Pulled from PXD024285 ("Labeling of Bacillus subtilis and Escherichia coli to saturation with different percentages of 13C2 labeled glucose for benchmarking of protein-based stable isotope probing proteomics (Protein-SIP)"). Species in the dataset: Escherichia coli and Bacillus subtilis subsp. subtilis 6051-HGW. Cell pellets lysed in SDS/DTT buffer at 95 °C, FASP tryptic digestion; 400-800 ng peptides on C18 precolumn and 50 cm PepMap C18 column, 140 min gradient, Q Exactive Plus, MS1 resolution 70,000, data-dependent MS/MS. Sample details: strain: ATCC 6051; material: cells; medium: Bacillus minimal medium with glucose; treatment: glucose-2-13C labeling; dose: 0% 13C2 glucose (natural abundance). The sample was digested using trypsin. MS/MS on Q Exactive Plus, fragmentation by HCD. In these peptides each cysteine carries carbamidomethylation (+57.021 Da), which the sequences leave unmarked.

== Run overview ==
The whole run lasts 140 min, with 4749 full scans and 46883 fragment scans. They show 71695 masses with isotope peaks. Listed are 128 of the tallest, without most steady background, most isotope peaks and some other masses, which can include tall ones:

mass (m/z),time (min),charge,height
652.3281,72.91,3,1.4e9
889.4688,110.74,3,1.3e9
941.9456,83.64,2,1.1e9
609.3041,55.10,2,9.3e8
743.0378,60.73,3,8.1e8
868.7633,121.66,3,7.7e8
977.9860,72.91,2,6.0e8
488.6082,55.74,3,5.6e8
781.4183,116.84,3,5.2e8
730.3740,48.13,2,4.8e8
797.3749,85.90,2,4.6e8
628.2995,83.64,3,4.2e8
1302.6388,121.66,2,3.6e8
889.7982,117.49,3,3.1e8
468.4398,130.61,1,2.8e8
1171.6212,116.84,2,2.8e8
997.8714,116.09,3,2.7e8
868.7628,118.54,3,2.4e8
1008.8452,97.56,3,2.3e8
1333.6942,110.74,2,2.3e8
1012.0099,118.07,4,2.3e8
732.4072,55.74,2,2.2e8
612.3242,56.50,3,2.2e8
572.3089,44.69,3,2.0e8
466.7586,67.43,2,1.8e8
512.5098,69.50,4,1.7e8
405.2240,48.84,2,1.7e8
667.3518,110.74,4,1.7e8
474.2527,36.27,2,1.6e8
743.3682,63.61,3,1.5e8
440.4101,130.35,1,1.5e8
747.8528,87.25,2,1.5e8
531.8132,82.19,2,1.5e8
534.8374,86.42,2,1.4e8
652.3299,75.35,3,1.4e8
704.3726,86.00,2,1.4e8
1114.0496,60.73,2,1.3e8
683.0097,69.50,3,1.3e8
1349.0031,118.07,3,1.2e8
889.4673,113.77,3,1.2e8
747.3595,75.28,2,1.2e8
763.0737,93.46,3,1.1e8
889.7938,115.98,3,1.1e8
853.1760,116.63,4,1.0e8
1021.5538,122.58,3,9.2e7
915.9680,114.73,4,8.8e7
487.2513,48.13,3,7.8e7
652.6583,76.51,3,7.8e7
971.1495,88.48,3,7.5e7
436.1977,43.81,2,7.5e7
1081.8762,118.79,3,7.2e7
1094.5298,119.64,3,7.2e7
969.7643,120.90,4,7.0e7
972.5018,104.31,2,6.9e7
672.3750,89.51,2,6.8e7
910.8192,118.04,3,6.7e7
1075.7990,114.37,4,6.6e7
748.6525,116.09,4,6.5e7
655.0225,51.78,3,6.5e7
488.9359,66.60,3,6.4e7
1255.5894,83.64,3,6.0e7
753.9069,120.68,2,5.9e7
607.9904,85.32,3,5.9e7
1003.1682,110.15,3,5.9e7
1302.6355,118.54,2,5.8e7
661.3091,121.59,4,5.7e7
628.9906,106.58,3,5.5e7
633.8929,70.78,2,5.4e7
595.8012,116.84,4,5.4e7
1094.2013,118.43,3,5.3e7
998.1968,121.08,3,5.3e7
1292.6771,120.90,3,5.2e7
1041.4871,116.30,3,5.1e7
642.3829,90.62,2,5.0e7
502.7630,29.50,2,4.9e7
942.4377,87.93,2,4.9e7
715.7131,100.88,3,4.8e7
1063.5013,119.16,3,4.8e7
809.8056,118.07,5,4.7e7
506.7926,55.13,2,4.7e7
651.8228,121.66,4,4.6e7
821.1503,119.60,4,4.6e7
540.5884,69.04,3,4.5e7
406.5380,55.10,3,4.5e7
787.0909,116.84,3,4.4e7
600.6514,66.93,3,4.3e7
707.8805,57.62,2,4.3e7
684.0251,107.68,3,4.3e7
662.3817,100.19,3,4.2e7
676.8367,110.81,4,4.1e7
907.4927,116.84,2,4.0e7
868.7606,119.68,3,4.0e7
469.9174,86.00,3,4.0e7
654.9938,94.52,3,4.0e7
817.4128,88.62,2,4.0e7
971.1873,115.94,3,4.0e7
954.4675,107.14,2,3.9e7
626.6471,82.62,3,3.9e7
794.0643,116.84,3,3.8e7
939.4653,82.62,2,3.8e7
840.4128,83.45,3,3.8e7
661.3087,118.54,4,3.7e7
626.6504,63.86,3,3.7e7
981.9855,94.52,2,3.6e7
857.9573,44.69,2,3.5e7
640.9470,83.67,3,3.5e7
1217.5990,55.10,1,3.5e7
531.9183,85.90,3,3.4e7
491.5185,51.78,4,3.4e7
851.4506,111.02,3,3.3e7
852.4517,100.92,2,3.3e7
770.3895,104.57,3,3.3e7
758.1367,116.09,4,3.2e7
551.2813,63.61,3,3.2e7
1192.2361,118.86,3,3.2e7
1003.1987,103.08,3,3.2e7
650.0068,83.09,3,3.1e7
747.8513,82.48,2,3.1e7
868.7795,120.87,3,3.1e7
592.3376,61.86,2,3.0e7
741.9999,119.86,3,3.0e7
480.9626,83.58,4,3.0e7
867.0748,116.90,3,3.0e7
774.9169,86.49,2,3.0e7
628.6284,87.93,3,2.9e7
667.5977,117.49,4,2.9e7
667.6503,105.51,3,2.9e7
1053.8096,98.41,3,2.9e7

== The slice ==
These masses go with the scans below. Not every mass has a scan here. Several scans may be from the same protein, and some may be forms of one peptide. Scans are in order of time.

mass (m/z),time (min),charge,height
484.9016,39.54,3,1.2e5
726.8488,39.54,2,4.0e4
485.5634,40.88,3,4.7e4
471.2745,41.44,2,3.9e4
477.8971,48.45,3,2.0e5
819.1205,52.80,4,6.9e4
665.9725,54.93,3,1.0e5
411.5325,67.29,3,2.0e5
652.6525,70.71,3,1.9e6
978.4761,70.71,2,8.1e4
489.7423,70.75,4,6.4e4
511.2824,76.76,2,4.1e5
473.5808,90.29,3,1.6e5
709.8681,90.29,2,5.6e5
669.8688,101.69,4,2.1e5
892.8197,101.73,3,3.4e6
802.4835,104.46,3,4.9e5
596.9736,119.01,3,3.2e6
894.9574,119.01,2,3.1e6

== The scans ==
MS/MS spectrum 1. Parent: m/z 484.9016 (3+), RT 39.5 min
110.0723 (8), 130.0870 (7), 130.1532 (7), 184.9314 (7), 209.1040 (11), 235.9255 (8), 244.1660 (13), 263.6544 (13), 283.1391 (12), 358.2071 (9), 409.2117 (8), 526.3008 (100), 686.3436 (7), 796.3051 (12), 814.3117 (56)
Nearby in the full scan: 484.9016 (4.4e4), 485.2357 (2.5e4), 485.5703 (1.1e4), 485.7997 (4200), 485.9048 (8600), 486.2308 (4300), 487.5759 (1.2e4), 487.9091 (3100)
Peaks accounted for: 110.07 [immonium H] | 130.09 [y1-NH3] | 209.10 [b2] | 244.17 [y2] | 263.65 [y5^2] | 283.14 [internal PAN] | 358.21 [y3] | 526.30 [y5] | 796.31 [b8-H2O] | 814.31 [b8]
Possible identities:
1. HAMGTSDNIPANPK: probable
Source protein: Probable siderophore-binding lipoprotein YfiY (yfiY, O31567)

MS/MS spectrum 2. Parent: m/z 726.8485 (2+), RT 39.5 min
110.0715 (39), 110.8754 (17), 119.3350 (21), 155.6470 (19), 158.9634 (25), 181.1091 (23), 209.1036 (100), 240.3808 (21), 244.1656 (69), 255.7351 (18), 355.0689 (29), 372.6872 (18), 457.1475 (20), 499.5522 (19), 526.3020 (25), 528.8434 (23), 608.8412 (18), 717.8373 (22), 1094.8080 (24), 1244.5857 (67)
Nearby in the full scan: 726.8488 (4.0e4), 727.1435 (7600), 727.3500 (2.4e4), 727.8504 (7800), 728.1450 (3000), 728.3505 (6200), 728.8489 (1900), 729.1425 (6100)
Same neutral mass as scan 1, in a different charge state and at about the same time. Shared peaks include that scan's b2, y2 and y5.
Peaks accounted for: 110.07 [immonium H] | 181.11 [a2] | 209.10 [b2] | 244.17 [y2] | 526.30 [y5] | 717.84 [precursor-H2O^2] | 1244.59 [y12]
Possible identities:
1. HAMGTSDNIPANPK: uncertain
Source protein: Probable siderophore-binding lipoprotein YfiY (yfiY, O31567), if the peptide is right

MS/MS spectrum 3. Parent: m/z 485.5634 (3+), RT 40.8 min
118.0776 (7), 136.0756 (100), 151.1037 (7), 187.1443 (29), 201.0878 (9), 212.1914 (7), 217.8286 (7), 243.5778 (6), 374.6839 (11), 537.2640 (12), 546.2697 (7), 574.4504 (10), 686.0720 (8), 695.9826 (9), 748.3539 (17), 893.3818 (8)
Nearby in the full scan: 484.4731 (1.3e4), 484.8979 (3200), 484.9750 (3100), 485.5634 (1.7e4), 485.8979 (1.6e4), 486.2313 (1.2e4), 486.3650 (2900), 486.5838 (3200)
Peaks accounted for: 136.08 [immonium Y] | 201.09 [b2] | 374.68 [y6^2] | 537.26 [y9-H2O^2] | 546.27 [y9^2] | 748.35 [y6]
Possible identities:
1. EAYETLSDDQKR: probable
Source protein: Chaperone protein DnaJ (dnaJ, P17631)

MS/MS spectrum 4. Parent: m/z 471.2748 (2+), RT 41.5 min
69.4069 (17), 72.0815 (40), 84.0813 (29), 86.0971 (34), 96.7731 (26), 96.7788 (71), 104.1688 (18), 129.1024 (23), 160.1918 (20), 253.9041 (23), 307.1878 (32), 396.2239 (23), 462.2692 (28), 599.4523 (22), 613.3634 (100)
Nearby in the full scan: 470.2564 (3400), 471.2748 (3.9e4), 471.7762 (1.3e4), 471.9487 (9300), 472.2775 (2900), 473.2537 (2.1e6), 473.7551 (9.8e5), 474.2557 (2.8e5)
Peaks accounted for: -
Possible identities: unknown

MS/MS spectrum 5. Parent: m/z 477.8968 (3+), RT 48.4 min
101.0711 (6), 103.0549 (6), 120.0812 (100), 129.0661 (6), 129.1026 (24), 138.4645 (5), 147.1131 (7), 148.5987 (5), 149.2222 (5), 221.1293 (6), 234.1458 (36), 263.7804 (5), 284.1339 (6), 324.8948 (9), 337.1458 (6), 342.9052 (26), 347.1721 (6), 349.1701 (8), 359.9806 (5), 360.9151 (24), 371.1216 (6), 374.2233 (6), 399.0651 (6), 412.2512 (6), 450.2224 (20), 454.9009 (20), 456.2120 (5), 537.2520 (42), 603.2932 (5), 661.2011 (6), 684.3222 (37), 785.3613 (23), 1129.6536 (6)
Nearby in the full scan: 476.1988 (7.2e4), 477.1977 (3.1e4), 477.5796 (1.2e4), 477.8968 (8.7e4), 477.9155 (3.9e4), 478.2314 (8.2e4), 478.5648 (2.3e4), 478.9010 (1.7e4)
Peaks accounted for: 101.07 [a1] | 120.08 [immonium F] | 129.10 [y1-H2O] | 147.11 [y1] | 234.15 [y2] | 349.17 [y3] | 450.22 [y4] | 537.25 [y5] | 684.32 [y6] | 785.36 [y7]
Possible identities:
1. QKDQFTFSTDSK: secure
Source protein: Probable siderophore-binding lipoprotein YfiY (yfiY, O31567)

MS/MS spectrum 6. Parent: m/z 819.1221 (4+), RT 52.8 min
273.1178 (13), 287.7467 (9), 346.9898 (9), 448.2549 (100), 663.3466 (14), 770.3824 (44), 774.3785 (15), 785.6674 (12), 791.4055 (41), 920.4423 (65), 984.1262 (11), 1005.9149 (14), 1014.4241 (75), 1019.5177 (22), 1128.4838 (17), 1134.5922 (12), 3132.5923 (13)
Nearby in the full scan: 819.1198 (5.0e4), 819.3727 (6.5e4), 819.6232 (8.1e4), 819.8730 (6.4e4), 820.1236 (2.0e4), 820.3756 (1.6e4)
Peaks accounted for: 273.12 [b4] | 448.25 [y4] | 663.35 [y6] | 770.38 [b9] | 774.38 [y7-NH3] | 791.41 [y7] | 920.44 [y8] | 1005.91 [b21-NH3^2] | 1014.42 [b21^2] | 1019.52 [y9]
Possible identities:
1. GSGAKPGTNPETCSHCGGSGQLNVEQNTPFGK: probable
Source protein: Chaperone protein DnaJ (dnaJ, P17631)

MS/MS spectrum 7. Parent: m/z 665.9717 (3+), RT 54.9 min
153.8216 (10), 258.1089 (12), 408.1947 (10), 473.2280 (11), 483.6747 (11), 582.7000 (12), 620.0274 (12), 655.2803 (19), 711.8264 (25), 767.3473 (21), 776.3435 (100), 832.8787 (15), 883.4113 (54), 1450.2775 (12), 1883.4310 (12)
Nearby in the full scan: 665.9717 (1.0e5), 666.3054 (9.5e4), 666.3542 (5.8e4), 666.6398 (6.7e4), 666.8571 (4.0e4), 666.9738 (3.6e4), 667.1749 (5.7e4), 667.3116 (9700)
Peaks accounted for: 408.19 [y3] | 655.28 [y10^2] | 711.83 [y11^2] | 767.35 [y12-H2O^2] | 776.34 [y12^2] | 832.88 [y13^2] | 883.41 [y14^2]
Possible identities:
1. ETTIEIPREETCETCK: probable
Source protein: Chaperone protein DnaJ (dnaJ, P17631)

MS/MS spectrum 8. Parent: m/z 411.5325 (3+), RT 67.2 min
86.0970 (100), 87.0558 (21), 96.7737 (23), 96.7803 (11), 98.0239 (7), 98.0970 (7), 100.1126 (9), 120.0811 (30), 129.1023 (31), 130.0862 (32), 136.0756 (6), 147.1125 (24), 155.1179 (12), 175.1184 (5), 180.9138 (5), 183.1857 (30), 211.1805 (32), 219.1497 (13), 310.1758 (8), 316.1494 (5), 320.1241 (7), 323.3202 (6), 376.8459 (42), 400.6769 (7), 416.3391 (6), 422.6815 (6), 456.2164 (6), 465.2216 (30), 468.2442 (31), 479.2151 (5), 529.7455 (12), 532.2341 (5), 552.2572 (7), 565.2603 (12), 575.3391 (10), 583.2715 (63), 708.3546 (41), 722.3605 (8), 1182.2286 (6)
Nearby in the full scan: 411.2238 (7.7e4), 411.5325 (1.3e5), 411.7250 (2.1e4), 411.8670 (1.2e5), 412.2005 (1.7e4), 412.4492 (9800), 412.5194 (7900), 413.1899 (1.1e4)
Peaks accounted for: -
Possible identities: no peptide assigned

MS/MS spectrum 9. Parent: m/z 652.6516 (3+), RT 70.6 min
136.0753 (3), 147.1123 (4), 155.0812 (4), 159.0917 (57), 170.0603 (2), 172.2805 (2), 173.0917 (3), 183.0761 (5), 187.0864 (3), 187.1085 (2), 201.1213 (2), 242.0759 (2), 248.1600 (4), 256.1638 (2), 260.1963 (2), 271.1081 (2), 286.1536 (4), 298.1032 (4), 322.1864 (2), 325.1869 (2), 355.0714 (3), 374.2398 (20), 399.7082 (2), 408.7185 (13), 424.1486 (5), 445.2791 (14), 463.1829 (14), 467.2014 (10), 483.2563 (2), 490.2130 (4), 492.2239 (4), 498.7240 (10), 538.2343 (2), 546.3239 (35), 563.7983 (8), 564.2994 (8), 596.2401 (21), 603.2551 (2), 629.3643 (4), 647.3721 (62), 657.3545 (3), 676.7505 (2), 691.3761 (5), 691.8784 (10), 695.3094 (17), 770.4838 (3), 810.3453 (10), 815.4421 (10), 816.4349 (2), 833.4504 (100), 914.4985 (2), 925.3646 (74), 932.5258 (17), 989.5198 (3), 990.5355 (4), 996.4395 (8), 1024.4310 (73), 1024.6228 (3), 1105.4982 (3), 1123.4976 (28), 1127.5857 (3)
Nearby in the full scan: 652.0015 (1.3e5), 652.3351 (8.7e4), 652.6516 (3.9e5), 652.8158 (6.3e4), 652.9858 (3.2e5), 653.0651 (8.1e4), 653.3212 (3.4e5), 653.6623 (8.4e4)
Peaks accounted for: 147.11 [y1] | 155.08 [internal TA-H2O] | 159.09 [immonium W] | 173.09 [internal TA] | 242.08 [b3-NH3] | 260.20 [y2] | 286.15 [internal VW] | 374.24 [y4] | 408.72 [y8-NH3^2] | 445.28 [y5] | 463.18 [b9^2] | 467.20 [b5] | 546.32 [y6] | 596.24 [b6] | 629.36 [y7-H2O] | 647.37 [y7] | 695.31 [b7] | 810.35 [b8] | 815.44 [y8-H2O] | 833.45 [y8] | 914.50 [y9-H2O] | 925.36 [b9] | 932.53 [y9] | 996.44 [a10] | 1024.43 [b10] | 1105.50 [b11-H2O] | 1123.50 [b11]
Possible identities:
1. SGNAHEVDDVVWTTAGGIK: secure
Source protein: Probable siderophore-binding lipoprotein YfiY (yfiY, O31567)

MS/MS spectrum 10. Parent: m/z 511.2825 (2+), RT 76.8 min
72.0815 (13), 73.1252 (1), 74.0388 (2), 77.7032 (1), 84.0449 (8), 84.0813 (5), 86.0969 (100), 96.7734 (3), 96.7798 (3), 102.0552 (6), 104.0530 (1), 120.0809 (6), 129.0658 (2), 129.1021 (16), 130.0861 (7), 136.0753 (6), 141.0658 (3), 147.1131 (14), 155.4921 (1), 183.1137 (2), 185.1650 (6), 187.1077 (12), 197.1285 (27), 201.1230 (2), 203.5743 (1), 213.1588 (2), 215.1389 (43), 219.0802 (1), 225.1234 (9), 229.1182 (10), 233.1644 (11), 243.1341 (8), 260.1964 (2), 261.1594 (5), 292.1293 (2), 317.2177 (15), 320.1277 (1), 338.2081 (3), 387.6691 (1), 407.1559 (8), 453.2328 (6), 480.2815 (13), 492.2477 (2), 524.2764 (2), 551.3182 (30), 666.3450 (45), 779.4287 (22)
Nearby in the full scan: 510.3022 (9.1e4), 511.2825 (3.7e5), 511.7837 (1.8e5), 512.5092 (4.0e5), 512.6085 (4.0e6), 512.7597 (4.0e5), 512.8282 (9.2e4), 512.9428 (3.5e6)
Peaks accounted for: 84.04 [immonium E-H2O] | 84.08 [immonium K-NH3] | 86.10 [immonium L/I] | 102.06 [a1] | 129.10 [y1-H2O] | 130.09 [y1-NH3] | 136.08 [immonium Y] | 147.11 [y1] | 201.12 [internal LD-CO] | 215.14 [a2] | 225.12 [b2-H2O] | 229.12 [internal LD] | 243.13 [b2] | 260.20 [y2] | 292.13 [internal AYG] | 317.22 [y3] | 338.21 [b3-H2O] | 407.16 [internal DAYG] | 453.23 [b4-H2O] | 480.28 [y4] | 524.28 [b5-H2O] | 551.32 [y5] | 666.35 [y6] | 779.43 [y7]
Possible identities:
1. ELLDAYGLK: secure
Source protein: Endoribonuclease YbeY (ybeY, P46347)

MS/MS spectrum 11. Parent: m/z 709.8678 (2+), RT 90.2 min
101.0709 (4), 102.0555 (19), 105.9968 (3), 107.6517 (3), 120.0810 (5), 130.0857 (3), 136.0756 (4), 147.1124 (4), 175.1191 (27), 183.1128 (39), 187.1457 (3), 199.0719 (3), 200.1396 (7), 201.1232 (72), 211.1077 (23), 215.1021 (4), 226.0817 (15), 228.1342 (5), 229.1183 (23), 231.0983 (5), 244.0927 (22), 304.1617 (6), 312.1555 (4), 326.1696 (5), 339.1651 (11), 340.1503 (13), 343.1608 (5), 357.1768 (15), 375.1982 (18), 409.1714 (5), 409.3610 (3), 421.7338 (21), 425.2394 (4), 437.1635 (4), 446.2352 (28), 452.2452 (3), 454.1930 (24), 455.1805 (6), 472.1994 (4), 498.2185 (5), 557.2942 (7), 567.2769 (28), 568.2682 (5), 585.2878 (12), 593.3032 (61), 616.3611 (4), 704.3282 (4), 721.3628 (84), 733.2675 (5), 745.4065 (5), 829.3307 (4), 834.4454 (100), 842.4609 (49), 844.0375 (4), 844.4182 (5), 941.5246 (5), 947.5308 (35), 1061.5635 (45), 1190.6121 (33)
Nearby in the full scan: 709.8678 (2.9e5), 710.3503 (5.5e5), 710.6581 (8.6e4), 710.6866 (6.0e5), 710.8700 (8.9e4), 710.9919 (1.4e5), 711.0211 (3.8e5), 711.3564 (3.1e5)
Peaks accounted for: 101.07 [immonium Q] | 102.06 [a1] | 120.08 [immonium F] | 175.12 [y1] | 200.14 [internal NL-CO] | 201.12 [a2] | 211.11 [b2-H2O] | 226.08 [internal EN-H2O] | 228.13 [internal NL] | 229.12 [b2] | 244.09 [internal EN] | 304.16 [y2] | 339.17 [internal ENL-H2O] | 340.15 [b3-H2O] | 343.16 [internal VEN] | 357.18 [internal ENL] | 375.20 [y3] | 446.24 [y4] | 454.19 [b4-H2O] | 455.18 [b4-NH3] | 472.20 [b4] | 557.29 [a5] | 567.28 [b5-H2O] | 585.29 [b5] | 593.30 [y5] | 704.33 [y6-NH3] | 721.36 [y6] | 834.45 [y7] | 947.53 [y8] | 1061.56 [y9] | 1190.61 [y10]
Possible identities:
1. EVENLLQFAAER: secure
Source protein: Endoribonuclease YbeY (ybeY, P46347)
Further peaks fit a co-eluting peptide: TEEMNQIDVQVPEVGDVVK (3+, m/z 710.35): 147.11 [y1] | 231.10 [b2] | 616.36 [y6] | 745.41 [y7] | 842.46 [y8] | 941.52 [y9]

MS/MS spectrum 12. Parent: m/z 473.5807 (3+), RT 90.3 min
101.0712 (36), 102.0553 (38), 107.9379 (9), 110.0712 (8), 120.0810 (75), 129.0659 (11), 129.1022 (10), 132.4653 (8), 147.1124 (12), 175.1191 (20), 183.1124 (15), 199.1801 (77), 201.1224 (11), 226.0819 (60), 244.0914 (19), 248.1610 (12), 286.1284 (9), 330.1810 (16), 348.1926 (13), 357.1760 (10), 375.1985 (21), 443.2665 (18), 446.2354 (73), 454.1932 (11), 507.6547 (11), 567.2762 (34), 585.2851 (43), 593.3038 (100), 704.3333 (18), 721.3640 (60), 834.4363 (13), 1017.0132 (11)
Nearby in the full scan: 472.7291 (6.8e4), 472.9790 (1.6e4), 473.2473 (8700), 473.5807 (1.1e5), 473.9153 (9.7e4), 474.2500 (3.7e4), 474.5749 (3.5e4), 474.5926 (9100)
The same neutral mass as scan 11, at another charge and at about the same time. Shared peaks include that scan's b5, y1, y3, y4, y5 and y6.
Peaks accounted for: 101.07 [immonium Q] | 102.06 [a1] | 120.08 [immonium F] | 175.12 [y1] | 201.12 [a2] | 226.08 [internal EN-H2O] | 244.09 [internal EN] | 357.18 [internal ENL] | 375.20 [y3] | 446.24 [y4] | 454.19 [b4-H2O] | 567.28 [b5-H2O] | 585.29 [b5] | 593.30 [y5] | 704.33 [y6-NH3] | 721.36 [y6]
Possible identities:
1. EVENLLQFAAER: secure
Source protein: Endoribonuclease YbeY (ybeY, P46347)

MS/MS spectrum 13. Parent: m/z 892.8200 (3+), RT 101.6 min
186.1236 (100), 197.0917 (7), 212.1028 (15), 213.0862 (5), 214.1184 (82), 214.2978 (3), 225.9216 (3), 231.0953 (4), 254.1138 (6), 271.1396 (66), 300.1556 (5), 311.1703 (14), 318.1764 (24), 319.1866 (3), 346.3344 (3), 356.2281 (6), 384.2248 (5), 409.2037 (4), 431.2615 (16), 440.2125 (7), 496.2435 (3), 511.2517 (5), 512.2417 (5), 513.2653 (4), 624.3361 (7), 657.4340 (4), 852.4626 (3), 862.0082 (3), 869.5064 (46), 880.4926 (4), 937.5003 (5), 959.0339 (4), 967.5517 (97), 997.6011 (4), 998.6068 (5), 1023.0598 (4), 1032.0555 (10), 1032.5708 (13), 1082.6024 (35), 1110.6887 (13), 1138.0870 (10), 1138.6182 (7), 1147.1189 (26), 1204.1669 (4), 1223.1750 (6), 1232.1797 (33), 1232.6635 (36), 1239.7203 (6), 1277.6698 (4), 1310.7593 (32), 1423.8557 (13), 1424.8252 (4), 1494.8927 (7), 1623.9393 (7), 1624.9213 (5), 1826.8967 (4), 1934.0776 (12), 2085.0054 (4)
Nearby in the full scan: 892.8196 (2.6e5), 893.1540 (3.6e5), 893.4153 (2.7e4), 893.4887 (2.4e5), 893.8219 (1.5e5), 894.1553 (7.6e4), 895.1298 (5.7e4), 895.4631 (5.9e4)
Peaks accounted for: 186.12 [a2] | 197.09 [b2-NH3] | 212.10 [internal PN] | 213.09 [internal PD] | 214.12 [b2] | 231.10 [internal ET] | 254.11 [b3-NH3] | 271.14 [b3] | 300.16 [internal GLE] | 311.17 [internal PNV] | 318.18 [y3] | 356.23 [a4] | 384.22 [b4] | 431.26 [y4] | 440.21 [internal EPNV] | 496.24 [b5-NH3] | 511.25 [internal PNVEA] | 513.27 [b5] | 624.34 [internal PNVEAI] | 657.43 [y6] | 862.01 [y16^2] | 869.51 [y8] | 959.03 [y18-NH3^2] | 967.55 [y18^2] | 997.60 [y9] | 998.61 [y9 13C] | 1023.06 [y19-H2O^2] | 1032.06 [y19^2] | 1082.60 [y20^2] | 1110.69 [y10] | 1138.62 [y21-NH3^2] | 1147.12 [y21^2] | 1223.18 [y23-H2O^2] | 1232.18 [y23^2] | 1239.72 [y11] | 1310.76 [y12] | 1423.86 [y13] | 1494.89 [y14] | 1623.94 [y15] | 1934.08 [y18]
Possible identities:
1. NVGLETEPNVEAIAELKPDLIIGNK: secure
Source protein: Probable siderophore-binding lipoprotein YfiY (yfiY, O31567)

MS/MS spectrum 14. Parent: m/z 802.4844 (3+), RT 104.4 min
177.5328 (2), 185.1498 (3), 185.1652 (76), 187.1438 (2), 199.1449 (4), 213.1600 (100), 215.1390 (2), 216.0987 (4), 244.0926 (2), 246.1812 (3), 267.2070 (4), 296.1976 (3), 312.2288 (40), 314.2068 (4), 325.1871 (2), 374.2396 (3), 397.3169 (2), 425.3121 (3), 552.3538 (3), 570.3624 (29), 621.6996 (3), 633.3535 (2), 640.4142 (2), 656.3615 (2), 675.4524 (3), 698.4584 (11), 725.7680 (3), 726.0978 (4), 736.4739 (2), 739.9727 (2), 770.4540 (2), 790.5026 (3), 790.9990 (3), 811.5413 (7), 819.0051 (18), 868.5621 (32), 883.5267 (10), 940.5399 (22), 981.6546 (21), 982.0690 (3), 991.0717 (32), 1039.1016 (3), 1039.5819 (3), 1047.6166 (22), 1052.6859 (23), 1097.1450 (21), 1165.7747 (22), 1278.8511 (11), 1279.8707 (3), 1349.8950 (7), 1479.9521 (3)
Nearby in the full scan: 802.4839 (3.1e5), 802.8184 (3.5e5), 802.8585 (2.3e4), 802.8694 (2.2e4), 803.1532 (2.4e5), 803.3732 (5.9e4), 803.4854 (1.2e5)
Peaks accounted for: 185.17 [a2] | 187.14 [internal LT-CO] | 199.14 [internal VV] | 213.16 [b2] | 215.14 [internal LT] | 216.10 [internal TN] | 244.09 [internal NE] | 246.18 [y2] | 296.20 [internal VLT-H2O] | 312.23 [b3] | 314.21 [internal VLT] | 325.19 [internal PVGA] | 374.24 [y4] | 397.32 [a4] | 425.31 [b4] | 570.36 [y6] | 675.45 [y14^2] | 698.46 [y7] | 739.97 [y15^2] | 790.50 [y16^2] | 791.00 [y16^2 13C] | 811.54 [y8] | 819.01 [y17^2] | 868.56 [y9] | 883.53 [y18^2] | 940.54 [y19^2] | 981.65 [y10] | 982.07 [y20-H2O^2] | 991.07 [y20^2] | 1039.10 [y21-NH3^2] | 1047.62 [y21^2] | 1052.69 [y11] | 1097.15 [y22^2] | 1165.77 [y12] | 1278.85 [y13] | 1349.90 [y14]
Possible identities:
1. IVVLTNEGTEALLALGIKPVGAVK: secure
Source protein: Probable siderophore-binding lipoprotein YfiY (yfiY, O31567)

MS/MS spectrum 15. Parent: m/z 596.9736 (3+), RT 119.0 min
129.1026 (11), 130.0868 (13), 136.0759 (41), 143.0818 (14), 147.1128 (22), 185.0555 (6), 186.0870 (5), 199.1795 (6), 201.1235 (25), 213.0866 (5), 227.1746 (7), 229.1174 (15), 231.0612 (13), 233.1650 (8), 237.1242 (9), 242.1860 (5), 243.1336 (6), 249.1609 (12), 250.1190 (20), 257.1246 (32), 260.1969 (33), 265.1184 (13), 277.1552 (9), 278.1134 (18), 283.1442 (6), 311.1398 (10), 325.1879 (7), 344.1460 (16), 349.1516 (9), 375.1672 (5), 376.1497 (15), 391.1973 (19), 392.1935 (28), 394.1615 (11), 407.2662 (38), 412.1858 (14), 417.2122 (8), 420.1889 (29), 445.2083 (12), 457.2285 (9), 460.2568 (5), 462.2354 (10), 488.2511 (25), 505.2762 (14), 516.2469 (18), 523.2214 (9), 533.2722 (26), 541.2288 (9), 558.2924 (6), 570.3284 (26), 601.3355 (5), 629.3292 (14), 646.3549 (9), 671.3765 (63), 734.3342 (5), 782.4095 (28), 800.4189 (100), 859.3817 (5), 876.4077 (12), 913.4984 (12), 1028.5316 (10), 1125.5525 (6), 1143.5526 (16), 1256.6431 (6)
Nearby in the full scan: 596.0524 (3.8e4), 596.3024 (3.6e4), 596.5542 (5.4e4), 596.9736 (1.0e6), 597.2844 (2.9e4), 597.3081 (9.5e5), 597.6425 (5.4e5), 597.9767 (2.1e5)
Peaks accounted for: 129.10 [y1-H2O] | 130.09 [y1-NH3] | 136.08 [immonium Y] | 143.08 [b2] | 147.11 [y1] | 186.09 [internal AN] | 199.18 [internal LL-CO] | 201.12 [internal LD-CO] | 227.17 [internal LL] | 229.12 [internal LD] | 231.06 [internal DD] | 237.12 [internal TY-CO] | 242.19 [y2-H2O] | 243.13 [internal IE] | 250.12 [internal NY-CO] | 257.12 [b3] | 260.20 [y2] | 265.12 [internal TY] | 277.16 [y4-NH3^2] | 278.11 [internal NY] | 283.14 [internal YF-CO] | 311.14 [internal YF] | 344.15 [internal LDD] | 349.15 [internal ANY] | 376.15 [internal ETY-H2O] | 391.20 [internal NYL] | 392.19 [a4] | 394.16 [internal ETY] | 407.27 [y3] | 412.19 [internal TYF] | 420.19 [b4] | 457.23 [internal LLDD] | 462.24 [internal ANYL] | 505.28 [a5] | 516.25 [b5-NH3] | 533.27 [b5] | 541.23 [internal ETYF] | 570.33 [y4] | 629.33 [b6-NH3] | 646.35 [b6] | 671.38 [y5] | 782.41 [y6-H2O] | 800.42 [y6] | 859.38 [b8-NH3] | 876.41 [b8] | 913.50 [y7] | 1028.53 [y8] | 1125.55 [y9-H2O] | 1143.55 [y9] | 1256.64 [y10]
Possible identities:
1. AANYLLDDIETYFLK: secure
Source protein: Probable siderophore-binding lipoprotein YfiY (yfiY, O31567)

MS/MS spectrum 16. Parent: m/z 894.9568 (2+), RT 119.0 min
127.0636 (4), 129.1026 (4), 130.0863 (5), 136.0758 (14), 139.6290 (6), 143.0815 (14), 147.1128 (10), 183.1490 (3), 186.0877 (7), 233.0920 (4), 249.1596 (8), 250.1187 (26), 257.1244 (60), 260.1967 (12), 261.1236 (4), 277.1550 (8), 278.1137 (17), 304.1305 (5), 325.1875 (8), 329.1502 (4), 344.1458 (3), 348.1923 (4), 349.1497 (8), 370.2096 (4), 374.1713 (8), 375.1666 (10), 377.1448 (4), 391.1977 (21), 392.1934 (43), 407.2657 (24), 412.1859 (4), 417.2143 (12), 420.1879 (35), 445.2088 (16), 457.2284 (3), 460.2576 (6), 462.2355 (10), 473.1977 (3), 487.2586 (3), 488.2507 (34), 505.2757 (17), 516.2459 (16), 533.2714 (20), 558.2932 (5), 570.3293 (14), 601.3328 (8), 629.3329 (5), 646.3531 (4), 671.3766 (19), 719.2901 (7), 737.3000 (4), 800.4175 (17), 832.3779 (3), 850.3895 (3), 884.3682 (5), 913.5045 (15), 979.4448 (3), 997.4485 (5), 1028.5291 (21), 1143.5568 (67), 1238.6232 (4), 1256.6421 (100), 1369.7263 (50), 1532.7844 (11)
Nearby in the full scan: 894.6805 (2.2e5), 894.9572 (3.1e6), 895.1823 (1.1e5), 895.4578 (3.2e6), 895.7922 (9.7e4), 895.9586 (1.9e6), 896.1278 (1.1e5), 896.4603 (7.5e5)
Same neutral mass as scan 15, at another charge and at about the same time. The peaks in common include scan 15's y3, y4, y5, y6, y7, y8, y9 and y10.
Peaks accounted for: 129.10 [y1-H2O] | 130.09 [y1-NH3] | 136.08 [immonium Y] | 143.08 [b2] | 147.11 [y1] | 186.09 [internal AN] | 249.16 [internal YL-CO] | 250.12 [internal NY-CO] | 257.12 [b3] | 260.20 [y2] | 277.16 [internal YL] | 278.11 [internal NY] | 344.15 [internal LDD] | 349.15 [internal ANY] | 391.20 [internal NYL] | 392.19 [a4] | 407.27 [y3] | 412.19 [internal TYF] | 420.19 [b4] | 457.23 [internal LLDD] | 462.24 [internal ANYL] | 505.28 [a5] | 516.25 [b5-NH3] | 533.27 [b5] | 570.33 [y4] | 629.33 [b6-NH3] | 646.35 [b6] | 671.38 [y5] | 800.42 [y6] | 913.50 [y7] | 1028.53 [y8] | 1143.56 [y9] | 1238.62 [y10-H2O] | 1256.64 [y10] | 1369.73 [y11] | 1532.78 [y12]
Possible identities:
1. AANYLLDDIETYFLK: secure
Source protein: Probable siderophore-binding lipoprotein YfiY (yfiY, O31567)

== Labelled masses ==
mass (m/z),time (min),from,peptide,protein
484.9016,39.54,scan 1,HAMGTSDNIPANPK,yfiY
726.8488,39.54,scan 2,HAMGTSDNIPANPK (uncertain),"yfiY, if the peptide is right"
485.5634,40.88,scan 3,EAYETLSDDQKR,dnaJ
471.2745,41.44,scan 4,unassigned,-
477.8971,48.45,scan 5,QKDQFTFSTDSK,yfiY
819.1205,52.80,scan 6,GSGAKPGTNPETCSHCGGSGQLNVEQNTPFGK,dnaJ
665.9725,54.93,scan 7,ETTIEIPREETCETCK,dnaJ
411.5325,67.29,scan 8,unassigned,-
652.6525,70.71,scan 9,SGNAHEVDDVVWTTAGGIK,yfiY
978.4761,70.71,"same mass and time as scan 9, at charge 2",SGNAHEVDDVVWTTAGGIK,yfiY
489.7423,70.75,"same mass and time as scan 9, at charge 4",SGNAHEVDDVVWTTAGGIK,yfiY
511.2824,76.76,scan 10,ELLDAYGLK,ybeY
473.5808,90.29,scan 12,EVENLLQFAAER,ybeY
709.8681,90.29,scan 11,EVENLLQFAAER,ybeY
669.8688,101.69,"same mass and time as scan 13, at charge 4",NVGLETEPNVEAIAELKPDLIIGNK,yfiY
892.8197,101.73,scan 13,NVGLETEPNVEAIAELKPDLIIGNK,yfiY
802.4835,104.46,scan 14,IVVLTNEGTEALLALGIKPVGAVK,yfiY
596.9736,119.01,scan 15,AANYLLDDIETYFLK,yfiY
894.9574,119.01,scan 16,AANYLLDDIETYFLK,yfiY

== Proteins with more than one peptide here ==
- Scans 1, 5, 9, 13, 14, 15 and 16: 6 peptides of Probable siderophore-binding lipoprotein YfiY (yfiY, O31567). These scans cover residues 42-55, 57-80, 100-124, 234-245 and 290-323 of its 325 residues. Scan 2 may belong here too.
- Scans 3, 6 and 7: 3 peptides of Chaperone protein DnaJ (dnaJ, P17631). These scans cover residues 51-62 and 134-181 of its 375 residues.
- Scans 10, 11 and 12: 2 peptides of Endoribonuclease YbeY (ybeY, P46347). These scans cover residues 21-32 and 147-155 of its 157 residues.